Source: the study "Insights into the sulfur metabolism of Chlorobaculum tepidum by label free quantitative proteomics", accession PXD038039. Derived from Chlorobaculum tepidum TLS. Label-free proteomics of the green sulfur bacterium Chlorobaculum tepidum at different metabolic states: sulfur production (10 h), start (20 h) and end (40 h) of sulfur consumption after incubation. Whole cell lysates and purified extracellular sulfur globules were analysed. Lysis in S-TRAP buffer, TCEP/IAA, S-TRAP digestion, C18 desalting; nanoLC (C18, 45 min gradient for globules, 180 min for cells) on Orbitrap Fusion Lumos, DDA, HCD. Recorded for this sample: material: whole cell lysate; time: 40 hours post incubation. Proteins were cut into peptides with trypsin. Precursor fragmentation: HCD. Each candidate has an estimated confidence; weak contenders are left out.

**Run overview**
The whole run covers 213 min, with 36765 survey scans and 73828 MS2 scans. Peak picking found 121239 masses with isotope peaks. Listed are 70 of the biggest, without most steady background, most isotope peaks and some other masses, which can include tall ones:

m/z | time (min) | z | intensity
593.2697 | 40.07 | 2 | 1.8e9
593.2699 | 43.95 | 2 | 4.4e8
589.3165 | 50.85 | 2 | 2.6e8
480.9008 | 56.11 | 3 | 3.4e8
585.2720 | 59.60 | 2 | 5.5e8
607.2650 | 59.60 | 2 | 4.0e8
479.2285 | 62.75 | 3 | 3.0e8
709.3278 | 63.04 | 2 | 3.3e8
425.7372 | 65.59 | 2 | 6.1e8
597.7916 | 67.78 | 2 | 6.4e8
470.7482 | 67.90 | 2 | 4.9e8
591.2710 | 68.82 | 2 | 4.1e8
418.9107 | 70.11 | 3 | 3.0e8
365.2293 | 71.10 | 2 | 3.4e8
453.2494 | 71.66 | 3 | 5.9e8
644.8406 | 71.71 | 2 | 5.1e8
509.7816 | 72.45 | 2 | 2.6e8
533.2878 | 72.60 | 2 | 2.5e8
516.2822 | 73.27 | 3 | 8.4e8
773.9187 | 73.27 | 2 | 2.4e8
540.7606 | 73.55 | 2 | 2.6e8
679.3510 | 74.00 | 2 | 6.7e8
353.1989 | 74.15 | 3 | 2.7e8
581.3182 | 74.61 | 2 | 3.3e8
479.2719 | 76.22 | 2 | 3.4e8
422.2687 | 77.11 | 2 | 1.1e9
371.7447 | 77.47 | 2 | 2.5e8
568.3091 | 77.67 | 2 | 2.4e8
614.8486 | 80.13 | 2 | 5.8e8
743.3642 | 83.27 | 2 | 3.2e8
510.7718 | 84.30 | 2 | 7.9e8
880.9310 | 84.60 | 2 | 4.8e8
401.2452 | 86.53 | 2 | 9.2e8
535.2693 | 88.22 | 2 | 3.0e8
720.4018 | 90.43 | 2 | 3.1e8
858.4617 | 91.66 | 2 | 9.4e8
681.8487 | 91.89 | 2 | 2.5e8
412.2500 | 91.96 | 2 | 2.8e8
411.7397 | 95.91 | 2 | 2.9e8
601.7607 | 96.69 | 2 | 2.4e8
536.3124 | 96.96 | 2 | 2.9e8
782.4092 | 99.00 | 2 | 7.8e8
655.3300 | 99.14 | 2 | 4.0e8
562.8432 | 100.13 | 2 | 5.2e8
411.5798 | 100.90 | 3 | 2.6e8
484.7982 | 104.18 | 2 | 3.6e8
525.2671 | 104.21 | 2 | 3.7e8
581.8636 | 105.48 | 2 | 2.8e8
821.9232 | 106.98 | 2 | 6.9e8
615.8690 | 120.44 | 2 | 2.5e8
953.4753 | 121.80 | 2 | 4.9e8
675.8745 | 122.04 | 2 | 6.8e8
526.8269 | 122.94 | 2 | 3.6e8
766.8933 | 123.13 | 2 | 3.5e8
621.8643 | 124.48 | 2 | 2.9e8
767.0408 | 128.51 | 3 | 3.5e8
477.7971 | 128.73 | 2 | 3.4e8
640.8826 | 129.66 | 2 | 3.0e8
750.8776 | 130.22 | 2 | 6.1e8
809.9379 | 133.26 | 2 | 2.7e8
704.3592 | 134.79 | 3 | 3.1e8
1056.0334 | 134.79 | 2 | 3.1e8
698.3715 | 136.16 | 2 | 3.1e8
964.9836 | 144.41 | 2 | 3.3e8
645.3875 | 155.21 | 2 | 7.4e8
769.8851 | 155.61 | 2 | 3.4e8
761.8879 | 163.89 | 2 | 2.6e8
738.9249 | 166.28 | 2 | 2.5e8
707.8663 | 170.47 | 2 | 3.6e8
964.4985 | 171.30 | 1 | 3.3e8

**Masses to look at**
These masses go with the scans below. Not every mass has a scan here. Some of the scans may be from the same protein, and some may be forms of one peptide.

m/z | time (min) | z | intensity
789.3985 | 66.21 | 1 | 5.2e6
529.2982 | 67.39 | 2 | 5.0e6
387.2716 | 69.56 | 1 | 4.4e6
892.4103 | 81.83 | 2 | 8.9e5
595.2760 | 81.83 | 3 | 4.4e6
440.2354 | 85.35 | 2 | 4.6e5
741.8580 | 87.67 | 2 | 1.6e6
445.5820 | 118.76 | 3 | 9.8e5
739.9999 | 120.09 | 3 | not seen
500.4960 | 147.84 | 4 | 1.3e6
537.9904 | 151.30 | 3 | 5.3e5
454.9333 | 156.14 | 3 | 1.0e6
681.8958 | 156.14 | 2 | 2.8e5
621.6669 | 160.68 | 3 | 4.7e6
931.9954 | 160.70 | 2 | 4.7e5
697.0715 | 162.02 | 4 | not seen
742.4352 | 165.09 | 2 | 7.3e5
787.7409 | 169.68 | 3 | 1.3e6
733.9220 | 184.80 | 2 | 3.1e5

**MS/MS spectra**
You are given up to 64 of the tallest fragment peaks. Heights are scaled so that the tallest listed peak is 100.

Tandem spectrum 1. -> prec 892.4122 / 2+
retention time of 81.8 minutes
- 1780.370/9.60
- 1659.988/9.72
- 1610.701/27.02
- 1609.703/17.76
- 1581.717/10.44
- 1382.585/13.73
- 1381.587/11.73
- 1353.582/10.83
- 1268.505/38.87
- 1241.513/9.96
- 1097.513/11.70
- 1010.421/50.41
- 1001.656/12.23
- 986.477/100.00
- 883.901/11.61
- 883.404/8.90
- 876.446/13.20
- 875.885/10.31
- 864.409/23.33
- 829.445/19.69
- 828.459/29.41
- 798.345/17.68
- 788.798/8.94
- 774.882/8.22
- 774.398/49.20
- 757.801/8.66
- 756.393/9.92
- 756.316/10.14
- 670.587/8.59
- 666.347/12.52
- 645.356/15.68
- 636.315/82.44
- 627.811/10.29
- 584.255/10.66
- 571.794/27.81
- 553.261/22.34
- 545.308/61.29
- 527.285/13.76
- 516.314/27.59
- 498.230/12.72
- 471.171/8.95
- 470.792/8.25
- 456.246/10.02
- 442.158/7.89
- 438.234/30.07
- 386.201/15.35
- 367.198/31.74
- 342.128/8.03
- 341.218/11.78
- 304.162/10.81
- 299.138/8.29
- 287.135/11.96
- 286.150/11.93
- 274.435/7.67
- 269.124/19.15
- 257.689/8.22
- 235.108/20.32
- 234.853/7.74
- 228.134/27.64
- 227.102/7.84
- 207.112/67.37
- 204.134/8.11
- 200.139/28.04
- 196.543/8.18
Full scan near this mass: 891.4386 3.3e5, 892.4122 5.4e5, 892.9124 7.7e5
Fragment ions: y2 +ER 304.162, y4 +LV 516.314, y5 +E 645.356, y6 +E 774.398, y8 +PD 986.477, y9 2+ +R 571.794, y10 2+ +E 636.315, b2 +AY 235.108, b6 798.345, b8 +PD 1010.421, b10 +EE 1268.505, b11 +L 1381.587, b13 +VE 1609.703, y2-H2O 286.150, y2-NH3 287.135, y3-NH3 386.201, y6-H2O 756.393, a2 207.112, parent-H2O 2+ 883.404, parent-NH3 2+ 883.901, internal PDE 342.128, internal YYD 442.158, internal PDEE 471.171, internal DERP 498.230, internal PDEEL 584.255, b11 isotope 1382.585, b13 isotope 1610.701
Possible identities: {"AYYDERPDEELVER": "99%"}
Protein: Alpha-amylase family protein (CT0304, Q8KFM2)

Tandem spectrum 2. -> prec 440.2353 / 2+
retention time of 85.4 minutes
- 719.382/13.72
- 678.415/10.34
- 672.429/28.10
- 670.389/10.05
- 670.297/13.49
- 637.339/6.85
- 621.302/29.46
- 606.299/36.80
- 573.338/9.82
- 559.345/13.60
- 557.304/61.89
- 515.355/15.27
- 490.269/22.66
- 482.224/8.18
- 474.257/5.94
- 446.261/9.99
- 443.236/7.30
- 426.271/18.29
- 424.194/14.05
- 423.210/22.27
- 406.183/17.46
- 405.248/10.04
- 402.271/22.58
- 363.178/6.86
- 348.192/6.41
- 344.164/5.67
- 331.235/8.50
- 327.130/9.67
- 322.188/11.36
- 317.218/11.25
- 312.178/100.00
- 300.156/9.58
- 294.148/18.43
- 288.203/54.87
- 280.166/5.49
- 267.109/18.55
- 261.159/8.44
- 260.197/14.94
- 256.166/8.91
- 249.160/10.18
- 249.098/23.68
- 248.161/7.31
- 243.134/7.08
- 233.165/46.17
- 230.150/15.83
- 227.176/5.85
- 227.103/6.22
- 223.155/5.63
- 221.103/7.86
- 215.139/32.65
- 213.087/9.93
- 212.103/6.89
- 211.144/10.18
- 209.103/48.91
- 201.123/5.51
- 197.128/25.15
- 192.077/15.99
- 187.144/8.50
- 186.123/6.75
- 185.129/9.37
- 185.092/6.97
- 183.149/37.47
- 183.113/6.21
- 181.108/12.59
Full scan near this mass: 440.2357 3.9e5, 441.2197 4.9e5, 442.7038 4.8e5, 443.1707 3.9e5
Fragment ions: y2 +M[Oxidation]K 294.148, y4 +PV 490.269, y5 +F 637.339, b2 +EI 243.134, y2-CH4SO 230.150, y4-CH4SO 426.271, y5-CH4SO 573.338, a2 215.139
Possible identities: {"EIFPVM[Oxidation]K": "90%"}
Protein: Alpha-amylase family protein (CT0304, Q8KFM2)
Likely also present: AHILEGLK (2+), giving b2 209.103, y2 260.197, y3 317.218, b3 322.188, y4 446.261, y5 559.345, y6 672.429

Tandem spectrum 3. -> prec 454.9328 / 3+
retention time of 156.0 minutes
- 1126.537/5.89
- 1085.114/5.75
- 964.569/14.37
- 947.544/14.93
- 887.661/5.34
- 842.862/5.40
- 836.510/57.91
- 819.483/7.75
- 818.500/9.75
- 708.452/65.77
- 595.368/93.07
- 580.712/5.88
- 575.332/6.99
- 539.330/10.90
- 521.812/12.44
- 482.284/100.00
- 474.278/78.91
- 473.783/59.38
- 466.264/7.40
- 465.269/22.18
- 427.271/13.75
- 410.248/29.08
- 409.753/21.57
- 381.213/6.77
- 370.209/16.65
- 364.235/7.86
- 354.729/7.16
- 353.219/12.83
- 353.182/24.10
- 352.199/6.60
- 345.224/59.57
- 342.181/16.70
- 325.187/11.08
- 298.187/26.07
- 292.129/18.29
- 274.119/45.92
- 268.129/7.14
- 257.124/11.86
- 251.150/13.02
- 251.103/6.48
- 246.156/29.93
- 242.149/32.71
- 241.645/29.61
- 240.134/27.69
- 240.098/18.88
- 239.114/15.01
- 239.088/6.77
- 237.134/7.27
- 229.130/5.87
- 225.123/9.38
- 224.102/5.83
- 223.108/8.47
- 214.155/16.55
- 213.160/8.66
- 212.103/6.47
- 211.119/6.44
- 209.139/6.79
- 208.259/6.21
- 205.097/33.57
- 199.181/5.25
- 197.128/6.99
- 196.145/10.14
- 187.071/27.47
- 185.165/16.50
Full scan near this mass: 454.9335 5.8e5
Fragment ions: y2 +AR 246.156, y3 +V 345.224, y4 +H 482.284, y4 2+ 241.645, y5 +L 595.368, y5 2+ 298.187, y6 +I 708.452, y6 2+ 354.729, y7 +Q 836.510, y8 +Q 964.569, y9 2+ +I 539.330, b2 +EG 187.071, y2-NH3 229.130, y7-NH3 819.483, y7-NH3 2+ 410.248, y8-NH3 947.544, y8-NH3 2+ 474.278, b3-H2O 268.129, b4-H2O 381.213, internal VI-CO 185.165, internal HV-CO 209.139, internal VI 213.160, internal IQ-CO 214.155, internal HV 237.134, internal IQ 242.149, internal LH 251.150, internal QQ 257.124, internal ILH 364.235, internal IQQ 370.209
Possible identities: {"EGVIQQILHVAR": "99%"}
Protein: Alpha-amylase family protein (CT0304, Q8KFM2)

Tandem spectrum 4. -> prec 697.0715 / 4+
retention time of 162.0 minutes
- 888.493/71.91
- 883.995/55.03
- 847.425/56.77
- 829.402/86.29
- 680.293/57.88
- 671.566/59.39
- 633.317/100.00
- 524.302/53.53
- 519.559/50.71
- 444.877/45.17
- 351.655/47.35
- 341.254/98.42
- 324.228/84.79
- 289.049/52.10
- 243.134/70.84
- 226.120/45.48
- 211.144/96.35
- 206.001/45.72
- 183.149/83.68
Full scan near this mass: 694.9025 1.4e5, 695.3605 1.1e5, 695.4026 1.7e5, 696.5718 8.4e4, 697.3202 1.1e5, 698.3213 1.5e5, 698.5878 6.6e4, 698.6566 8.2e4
Fragment ions: nothing assigned
Possible identities: no confident match

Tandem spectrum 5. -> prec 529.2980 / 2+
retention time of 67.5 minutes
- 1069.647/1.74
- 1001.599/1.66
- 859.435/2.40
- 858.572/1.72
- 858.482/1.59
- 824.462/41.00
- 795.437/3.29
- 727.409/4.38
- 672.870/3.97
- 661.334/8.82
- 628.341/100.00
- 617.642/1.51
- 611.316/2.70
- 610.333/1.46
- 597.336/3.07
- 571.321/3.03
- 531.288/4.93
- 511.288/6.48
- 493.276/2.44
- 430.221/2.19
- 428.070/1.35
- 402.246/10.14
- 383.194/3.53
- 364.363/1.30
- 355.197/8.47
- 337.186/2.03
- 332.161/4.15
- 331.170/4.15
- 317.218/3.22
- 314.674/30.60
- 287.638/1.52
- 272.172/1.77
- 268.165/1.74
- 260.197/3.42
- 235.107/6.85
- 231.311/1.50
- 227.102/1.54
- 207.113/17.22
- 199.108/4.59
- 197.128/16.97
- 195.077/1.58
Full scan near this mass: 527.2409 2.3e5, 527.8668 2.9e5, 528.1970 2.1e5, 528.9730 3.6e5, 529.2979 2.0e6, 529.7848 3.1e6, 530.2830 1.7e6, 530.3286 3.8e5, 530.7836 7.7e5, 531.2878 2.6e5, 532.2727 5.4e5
Fragment ions: nothing assigned
Possible identities: none found
Seems to contain ions of: YAPVPEGVAR (2+), giving b2 235.107, b3 332.161, y4 402.246, y5 531.288, y6 628.341, y7 727.409, y8 824.462

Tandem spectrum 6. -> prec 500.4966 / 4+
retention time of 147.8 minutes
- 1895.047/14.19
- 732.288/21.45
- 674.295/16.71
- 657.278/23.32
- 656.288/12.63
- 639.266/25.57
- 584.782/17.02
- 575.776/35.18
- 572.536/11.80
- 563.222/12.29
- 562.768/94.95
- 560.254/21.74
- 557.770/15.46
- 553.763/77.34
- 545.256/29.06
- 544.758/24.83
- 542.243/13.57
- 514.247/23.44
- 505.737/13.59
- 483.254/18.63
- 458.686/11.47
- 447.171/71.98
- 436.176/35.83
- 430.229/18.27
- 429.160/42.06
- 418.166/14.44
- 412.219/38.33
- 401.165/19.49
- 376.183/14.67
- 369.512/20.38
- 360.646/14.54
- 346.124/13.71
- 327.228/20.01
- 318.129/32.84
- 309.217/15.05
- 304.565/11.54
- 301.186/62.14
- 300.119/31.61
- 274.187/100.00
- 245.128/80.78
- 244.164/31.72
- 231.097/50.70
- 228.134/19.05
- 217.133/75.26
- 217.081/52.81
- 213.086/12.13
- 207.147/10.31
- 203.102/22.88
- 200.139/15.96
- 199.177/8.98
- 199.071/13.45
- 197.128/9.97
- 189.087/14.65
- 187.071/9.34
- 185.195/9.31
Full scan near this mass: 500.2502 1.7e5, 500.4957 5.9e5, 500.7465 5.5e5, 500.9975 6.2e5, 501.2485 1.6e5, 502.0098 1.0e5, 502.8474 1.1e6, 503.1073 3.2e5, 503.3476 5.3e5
Fragment ions: nothing assigned
Possible identities: unknown

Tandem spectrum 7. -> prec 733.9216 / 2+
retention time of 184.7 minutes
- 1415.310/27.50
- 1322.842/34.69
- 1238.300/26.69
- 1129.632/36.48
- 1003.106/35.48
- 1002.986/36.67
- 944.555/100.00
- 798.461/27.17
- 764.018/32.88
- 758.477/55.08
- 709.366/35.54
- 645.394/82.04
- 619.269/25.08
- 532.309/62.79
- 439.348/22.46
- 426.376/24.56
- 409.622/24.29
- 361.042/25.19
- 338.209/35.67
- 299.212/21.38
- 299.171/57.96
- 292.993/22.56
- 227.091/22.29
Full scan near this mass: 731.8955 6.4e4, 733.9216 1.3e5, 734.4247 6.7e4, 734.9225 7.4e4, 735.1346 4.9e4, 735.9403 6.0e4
Fragment ions: y5 532.309, y6 +L 645.394, y7 +L 758.477, y8 +W 944.555, y10 +GQ 1129.632, b3 +[Gln->pyro-Glu]-QII 338.209, b6 +GQW 709.366, internal IGQ 299.171
Possible identities: {"[Gln->pyro-Glu]-QIIGQWLLGNTLK": "90%"}
Protein: Alpha-amylase family protein (CT0304, Q8KFM2)

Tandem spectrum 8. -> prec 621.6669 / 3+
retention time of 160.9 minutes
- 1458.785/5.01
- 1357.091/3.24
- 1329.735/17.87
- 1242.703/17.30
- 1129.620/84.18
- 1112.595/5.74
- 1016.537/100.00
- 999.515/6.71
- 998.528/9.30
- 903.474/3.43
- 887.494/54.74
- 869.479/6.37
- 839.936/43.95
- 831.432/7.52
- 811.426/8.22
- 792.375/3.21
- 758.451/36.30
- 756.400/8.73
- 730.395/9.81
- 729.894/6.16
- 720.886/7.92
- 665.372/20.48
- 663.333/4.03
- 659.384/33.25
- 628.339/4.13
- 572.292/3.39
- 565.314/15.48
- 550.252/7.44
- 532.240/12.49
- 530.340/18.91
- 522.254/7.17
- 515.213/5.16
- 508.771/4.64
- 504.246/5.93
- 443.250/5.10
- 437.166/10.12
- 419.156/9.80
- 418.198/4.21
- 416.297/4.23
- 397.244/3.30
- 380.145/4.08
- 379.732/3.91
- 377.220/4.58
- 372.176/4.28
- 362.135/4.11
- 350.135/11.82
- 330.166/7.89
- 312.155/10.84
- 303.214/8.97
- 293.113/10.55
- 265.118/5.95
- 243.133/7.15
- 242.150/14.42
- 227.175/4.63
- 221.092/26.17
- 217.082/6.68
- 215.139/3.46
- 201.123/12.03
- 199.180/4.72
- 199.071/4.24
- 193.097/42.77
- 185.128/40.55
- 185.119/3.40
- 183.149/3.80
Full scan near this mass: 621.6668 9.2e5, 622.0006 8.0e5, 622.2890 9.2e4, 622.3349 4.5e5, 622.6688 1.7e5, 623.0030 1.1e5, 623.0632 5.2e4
Fragment ions: y2 +KR 303.214, y3 +I 416.297, y4 +N 530.340, y5 +E 659.384, y6 +V 758.451, y6 2+ 379.732, y7 +E 887.494, y8 +E 1016.537, y8 2+ 508.771, y9 +L 1129.620, y9 2+ 565.314, y10 +L 1242.703, y11 +S 1329.735, y11 2+ 665.372, y12 +E 1458.785, y12 2+ 729.894, y13 2+ +Y 811.426, y14 2+ +G 839.936, b2 +AL 185.128, b3 +G 242.150, y7-H2O 869.479, y8-H2O 998.528, y8-NH3 999.515, y9-NH3 1112.595, y12-H2O 2+ 720.886, internal GY-CO 193.097, internal ES-H2O 199.071, internal LL-CO 199.180, internal SL 201.123, internal LE-CO 215.139, internal ES 217.082, internal GY 221.092, internal LL 227.175, internal LE 243.133, internal YE-CO 265.118, internal YE 293.113, internal ESL-H2O 312.155, internal ESL 330.166, internal GYE 350.135, internal YES-H2O 362.135, internal LEE 372.176, internal YES 380.145, internal GYES 437.166, internal ESLL 443.250, y12 2+ isotope 730.395
Possible identities: {"ALGYESLLEEVENIKR": "99%"}
Protein: Alpha-amylase family protein (CT0304, Q8KFM2)

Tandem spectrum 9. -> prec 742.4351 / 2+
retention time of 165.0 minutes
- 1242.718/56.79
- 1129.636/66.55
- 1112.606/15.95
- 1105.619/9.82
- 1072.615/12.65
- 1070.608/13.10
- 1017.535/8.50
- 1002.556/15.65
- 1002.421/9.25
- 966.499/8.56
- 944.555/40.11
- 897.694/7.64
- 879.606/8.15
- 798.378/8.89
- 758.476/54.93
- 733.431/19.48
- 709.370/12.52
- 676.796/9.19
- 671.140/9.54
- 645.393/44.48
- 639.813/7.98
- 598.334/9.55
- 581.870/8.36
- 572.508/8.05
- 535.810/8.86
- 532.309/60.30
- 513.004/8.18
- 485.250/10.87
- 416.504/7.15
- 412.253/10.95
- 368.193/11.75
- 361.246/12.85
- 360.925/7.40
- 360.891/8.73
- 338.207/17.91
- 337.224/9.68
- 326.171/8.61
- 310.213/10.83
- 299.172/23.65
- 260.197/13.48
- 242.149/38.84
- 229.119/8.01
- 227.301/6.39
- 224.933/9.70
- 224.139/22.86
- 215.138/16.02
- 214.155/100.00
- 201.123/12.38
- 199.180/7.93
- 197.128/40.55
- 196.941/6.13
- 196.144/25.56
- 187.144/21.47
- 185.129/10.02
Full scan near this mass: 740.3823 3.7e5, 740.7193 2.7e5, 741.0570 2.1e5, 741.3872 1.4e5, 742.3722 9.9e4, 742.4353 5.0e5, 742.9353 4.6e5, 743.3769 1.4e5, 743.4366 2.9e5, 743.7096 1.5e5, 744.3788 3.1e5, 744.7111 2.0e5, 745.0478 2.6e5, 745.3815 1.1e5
Against scan 7, this peptide measures about 17.03 Da heavier. Shared peaks include scan 7's y5, y6, y7, y8 and y10.
Fragment ions: y2 +LK 260.197, y3 +T 361.246, y5 +GN 532.309, y6 +L 645.393, y7 +L 758.476, y8 +W 944.555, y9 +Q 1072.615, y10 +G 1129.636, y11 +I 1242.718, b2 +QI 242.149, b4 +IG 412.253, y10-NH3 1112.606, b2-H2O 224.139, b3-H2O 337.224, b3-NH3 338.207, b6-NH3 709.370, b10-H2O 1105.619, a2 214.155, parent-H2O 2+ 733.431, internal TL-CO 187.144, internal TL-H2O 197.128, internal TL 215.138, internal IGQ 299.172, internal IGQW 485.250
Possible identities: {"QIIGQWLLGNTLK": "99%"}
Protein: Alpha-amylase family protein (CT0304, Q8KFM2)

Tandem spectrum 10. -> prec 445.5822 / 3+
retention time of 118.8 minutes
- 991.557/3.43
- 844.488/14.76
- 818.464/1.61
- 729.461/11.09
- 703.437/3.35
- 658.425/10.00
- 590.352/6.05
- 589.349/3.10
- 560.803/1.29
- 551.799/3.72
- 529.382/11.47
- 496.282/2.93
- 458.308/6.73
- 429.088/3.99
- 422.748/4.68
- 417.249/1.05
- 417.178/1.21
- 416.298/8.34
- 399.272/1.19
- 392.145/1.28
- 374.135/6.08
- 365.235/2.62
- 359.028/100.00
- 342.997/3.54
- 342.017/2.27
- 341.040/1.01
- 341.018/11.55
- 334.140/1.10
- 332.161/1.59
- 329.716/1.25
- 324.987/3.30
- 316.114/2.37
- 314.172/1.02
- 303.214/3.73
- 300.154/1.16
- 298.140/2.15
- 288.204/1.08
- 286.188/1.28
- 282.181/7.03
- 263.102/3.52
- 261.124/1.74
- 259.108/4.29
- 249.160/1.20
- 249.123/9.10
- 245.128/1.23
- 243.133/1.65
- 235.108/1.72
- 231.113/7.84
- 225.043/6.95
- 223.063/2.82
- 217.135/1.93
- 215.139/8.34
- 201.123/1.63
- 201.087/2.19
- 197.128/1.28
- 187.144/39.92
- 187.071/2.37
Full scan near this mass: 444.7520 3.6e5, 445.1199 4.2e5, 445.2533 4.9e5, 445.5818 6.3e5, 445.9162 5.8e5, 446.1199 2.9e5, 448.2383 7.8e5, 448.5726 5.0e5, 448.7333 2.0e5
Fragment ions: y2 +KR 303.214, y3 +L 416.298, y4 +I 529.382, y5 +E 658.425, y5 2+ 329.716, y6 +A 729.461, y6 2+ 365.235, y7 +D 844.488, y7 2+ 422.748, y8 +F 991.557, y8 2+ 496.282, y9 2+ +E 560.803, b2 +TL 215.139, y2-NH3 286.188, y3-NH3 399.272, y9-H2O 2+ 551.799, b2-H2O 197.128, a2 187.144, internal AEI 314.172, internal DAE 316.114, internal FDA 334.140, internal EFD-H2O 374.135, internal EFD 392.145
Possible identities: {"TLEFDAEILKR": "99%"}
Protein: Alpha-amylase family protein (CT0304, Q8KFM2)

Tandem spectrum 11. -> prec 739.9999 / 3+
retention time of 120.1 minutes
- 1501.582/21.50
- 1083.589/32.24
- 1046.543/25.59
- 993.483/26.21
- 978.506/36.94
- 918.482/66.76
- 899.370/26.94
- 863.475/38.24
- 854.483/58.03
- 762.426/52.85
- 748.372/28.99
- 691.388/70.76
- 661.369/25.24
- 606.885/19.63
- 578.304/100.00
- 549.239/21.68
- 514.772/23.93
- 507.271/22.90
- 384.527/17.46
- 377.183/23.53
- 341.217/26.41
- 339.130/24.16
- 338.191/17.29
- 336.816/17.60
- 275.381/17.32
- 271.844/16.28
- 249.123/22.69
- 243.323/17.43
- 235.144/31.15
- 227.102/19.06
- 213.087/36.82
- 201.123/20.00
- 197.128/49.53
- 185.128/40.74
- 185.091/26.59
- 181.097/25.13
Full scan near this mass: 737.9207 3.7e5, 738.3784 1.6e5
Fragment ions: y4 507.271, y5 +A 578.304, y6 +I 691.388, y7 +A 762.426, y8 +T 863.475, y9 +D 978.506, b3 +YVN 377.183, b7 899.370, a2 235.144
Possible identities: {"YVNFM[Oxidation]NNPDEDTAIAQFGR": "90%"}
Protein: Alpha-amylase family protein (CT0304, Q8KFM2)

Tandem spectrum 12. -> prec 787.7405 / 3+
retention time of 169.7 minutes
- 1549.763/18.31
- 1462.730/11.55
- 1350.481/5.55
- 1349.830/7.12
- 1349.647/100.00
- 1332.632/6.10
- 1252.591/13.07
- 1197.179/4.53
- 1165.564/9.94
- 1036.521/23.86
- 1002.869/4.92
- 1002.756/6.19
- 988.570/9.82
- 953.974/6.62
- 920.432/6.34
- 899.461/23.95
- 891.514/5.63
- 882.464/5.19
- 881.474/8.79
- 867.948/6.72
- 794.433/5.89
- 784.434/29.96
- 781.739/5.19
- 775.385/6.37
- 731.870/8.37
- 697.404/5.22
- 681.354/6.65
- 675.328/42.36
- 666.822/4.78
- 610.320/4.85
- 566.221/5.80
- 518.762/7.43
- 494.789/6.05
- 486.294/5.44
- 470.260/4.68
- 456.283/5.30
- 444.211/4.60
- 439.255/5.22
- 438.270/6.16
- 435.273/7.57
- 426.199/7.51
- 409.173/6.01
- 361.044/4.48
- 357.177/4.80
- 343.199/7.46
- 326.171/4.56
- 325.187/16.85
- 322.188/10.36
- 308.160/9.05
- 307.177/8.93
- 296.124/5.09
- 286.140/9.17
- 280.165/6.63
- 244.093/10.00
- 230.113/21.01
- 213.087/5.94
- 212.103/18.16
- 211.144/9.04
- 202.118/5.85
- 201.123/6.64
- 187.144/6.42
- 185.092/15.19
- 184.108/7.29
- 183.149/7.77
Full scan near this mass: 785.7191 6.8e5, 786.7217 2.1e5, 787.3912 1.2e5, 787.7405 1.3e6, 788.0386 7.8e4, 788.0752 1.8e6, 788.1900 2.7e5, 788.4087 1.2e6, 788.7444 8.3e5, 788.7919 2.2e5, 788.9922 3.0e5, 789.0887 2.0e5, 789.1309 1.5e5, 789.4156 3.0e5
Fragment ions: y2 +FR 322.188, y3 +I 435.273, y5 +YV 697.404, y6 +S 784.434, y7 +D 899.461, y8 +H 1036.521, y8 2+ 518.762, y9 +E 1165.564, y10 +S 1252.591, y11 +P 1349.647, y11 2+ 675.328, y13 +SL 1549.763, y13 2+ 775.385, b2 +QT 230.113, b3 +L 343.199, b4 +L 456.283, y11-NH3 1332.632, b2-H2O 212.103, b2-NH3 213.087, b3-H2O 325.187, b3-NH3 326.171, b4-H2O 438.270, b4-NH3 439.255, b6-H2O 610.320, b7-H2O 681.354, b8-H2O 794.433, b9-H2O 881.474, b9-NH3 882.464, a2 202.118, parent-H2O 3+ 781.739, internal LP-CO 183.149, internal PS 185.092, internal LS 201.123, internal LP 211.144, internal GDA 244.093, internal LGD 286.140, internal LGDA 357.177, internal PSEHD 566.221
Possible identities: {"QTLLGDALSLPSEHDSYVIFR": "99%"}
Protein: Alpha-amylase family protein (CT0304, Q8KFM2)

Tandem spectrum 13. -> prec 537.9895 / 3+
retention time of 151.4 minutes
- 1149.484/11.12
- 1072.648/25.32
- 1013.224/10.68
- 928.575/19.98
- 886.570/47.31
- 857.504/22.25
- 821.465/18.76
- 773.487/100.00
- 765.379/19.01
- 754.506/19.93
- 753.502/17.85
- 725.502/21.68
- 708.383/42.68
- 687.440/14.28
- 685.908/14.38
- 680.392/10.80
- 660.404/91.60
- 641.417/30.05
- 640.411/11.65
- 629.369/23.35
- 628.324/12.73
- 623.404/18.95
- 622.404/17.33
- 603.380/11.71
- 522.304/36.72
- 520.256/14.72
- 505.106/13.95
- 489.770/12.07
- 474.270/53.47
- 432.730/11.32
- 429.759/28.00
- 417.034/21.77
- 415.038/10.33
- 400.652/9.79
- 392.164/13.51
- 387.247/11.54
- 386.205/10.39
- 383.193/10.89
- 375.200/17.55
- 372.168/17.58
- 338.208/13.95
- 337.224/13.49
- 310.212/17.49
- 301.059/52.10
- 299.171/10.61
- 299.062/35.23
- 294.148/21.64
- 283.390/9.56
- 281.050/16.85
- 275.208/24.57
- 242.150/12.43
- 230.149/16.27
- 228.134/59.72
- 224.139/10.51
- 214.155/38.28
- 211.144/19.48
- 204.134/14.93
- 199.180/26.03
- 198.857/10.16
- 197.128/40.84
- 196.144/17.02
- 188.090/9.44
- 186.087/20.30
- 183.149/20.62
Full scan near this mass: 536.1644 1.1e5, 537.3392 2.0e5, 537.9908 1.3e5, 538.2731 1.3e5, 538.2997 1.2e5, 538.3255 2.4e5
Against scan 9, the neutral mass is about 128.09 Da heavier. Shared peaks include that scan's b2. Moved by the same mass: that scan's y5 to 660.404 (y6 here), y6 to 773.487 (y7 here), y7 to 886.570 (y8 here), y8 to 1072.648 (y9 here).
Fragment ions: y2 +KK 275.208, y5 +NTL 603.380, y6 +G 660.404, y7 +L 773.487, y7 2+ 387.247, y8 +L 886.570, y9 +W 1072.648, y11 2+ +GQ 629.369, y12 2+ +I 685.908, b2 +QI 242.150, b2-H2O 224.139, b3-H2O 337.224, b3-NH3 338.208, b5-H2O 522.304, b6-H2O 708.383, b7-H2O 821.465, a2 214.155, internal IGQ 299.171, internal GQW 372.168, internal LGNT 386.205
Possible identities: {"QIIGQWLLGNTLKK": "99%"}
Protein: Alpha-amylase family protein (CT0304, Q8KFM2)

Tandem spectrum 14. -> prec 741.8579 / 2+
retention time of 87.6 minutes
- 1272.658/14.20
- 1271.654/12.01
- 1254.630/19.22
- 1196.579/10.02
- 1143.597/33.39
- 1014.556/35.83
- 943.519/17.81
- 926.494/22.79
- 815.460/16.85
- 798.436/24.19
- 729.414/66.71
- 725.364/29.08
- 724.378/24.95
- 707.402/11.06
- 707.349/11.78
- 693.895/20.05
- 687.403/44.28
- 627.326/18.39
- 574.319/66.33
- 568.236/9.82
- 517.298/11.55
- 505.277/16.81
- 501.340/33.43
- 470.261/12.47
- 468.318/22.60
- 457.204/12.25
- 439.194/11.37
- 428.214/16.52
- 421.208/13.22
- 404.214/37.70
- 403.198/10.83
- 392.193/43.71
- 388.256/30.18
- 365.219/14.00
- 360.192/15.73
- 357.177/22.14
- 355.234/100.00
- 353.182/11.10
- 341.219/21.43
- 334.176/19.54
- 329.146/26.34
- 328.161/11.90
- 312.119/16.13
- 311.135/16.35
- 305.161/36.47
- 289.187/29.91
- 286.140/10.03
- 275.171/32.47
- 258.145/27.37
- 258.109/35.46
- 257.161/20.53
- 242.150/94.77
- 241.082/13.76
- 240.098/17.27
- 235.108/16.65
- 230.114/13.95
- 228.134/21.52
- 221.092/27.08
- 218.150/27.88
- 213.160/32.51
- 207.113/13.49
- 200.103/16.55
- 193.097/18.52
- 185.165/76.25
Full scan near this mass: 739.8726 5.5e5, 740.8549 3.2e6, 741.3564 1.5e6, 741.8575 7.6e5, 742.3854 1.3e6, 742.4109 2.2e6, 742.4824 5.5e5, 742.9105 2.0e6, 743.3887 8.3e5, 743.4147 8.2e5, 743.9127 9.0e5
Fragment ions: nothing assigned
Possible identities: no peptide assigned
Seems to contain ions of: IVQEAQQLGIDAAK (2+), giving b2 213.160, y2 218.150, y3 289.187, b3 341.219, y4 404.214, b4 470.261, y5 517.298, y6 574.319, y7 687.403, y8 815.460, y9 943.519, y10 1014.556, y11 1143.597, y12 1271.654

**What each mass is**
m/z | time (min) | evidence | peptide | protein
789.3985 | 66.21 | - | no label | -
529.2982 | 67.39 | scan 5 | no label | -
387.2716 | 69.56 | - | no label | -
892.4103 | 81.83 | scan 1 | AYYDERPDEELVER | Alpha-amylase family protein (Q8KFM2)
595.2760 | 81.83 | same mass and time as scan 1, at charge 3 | AYYDERPDEELVER | Alpha-amylase family protein (Q8KFM2)
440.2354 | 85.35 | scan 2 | EIFPVM[Oxidation]K | Alpha-amylase family protein (Q8KFM2)
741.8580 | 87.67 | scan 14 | no label | -
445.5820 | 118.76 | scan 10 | TLEFDAEILKR | Alpha-amylase family protein (Q8KFM2)
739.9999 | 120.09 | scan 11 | YVNFM[Oxidation]NNPDEDTAIAQFGR | Alpha-amylase family protein (Q8KFM2)
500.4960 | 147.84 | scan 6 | no label | -
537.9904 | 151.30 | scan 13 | QIIGQWLLGNTLKK | Alpha-amylase family protein (Q8KFM2)
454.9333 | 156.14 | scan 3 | EGVIQQILHVAR | Alpha-amylase family protein (Q8KFM2)
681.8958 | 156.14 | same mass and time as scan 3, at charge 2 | EGVIQQILHVAR | Alpha-amylase family protein (Q8KFM2)
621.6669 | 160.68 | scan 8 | ALGYESLLEEVENIKR | Alpha-amylase family protein (Q8KFM2)
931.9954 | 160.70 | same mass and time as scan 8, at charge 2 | ALGYESLLEEVENIKR | Alpha-amylase family protein (Q8KFM2)
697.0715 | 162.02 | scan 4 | no label | -
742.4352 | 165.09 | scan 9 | QIIGQWLLGNTLK | Alpha-amylase family protein (Q8KFM2)
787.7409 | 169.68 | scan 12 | QTLLGDALSLPSEHDSYVIFR | Alpha-amylase family protein (Q8KFM2)
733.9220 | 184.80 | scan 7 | [Gln->pyro-Glu]-QIIGQWLLGNTLK | Alpha-amylase family protein (Q8KFM2)

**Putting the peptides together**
- Scans 1, 2, 3, 7, 8, 9, 10, 11, 12 and 13: 9 peptides of Alpha-amylase family protein (CT0304, Q8KFM2). These scans cover residues 508-519, 634-663, 702-715, 719-725, 793-813, 955-970 and 1011-1024 of its 1156 residues.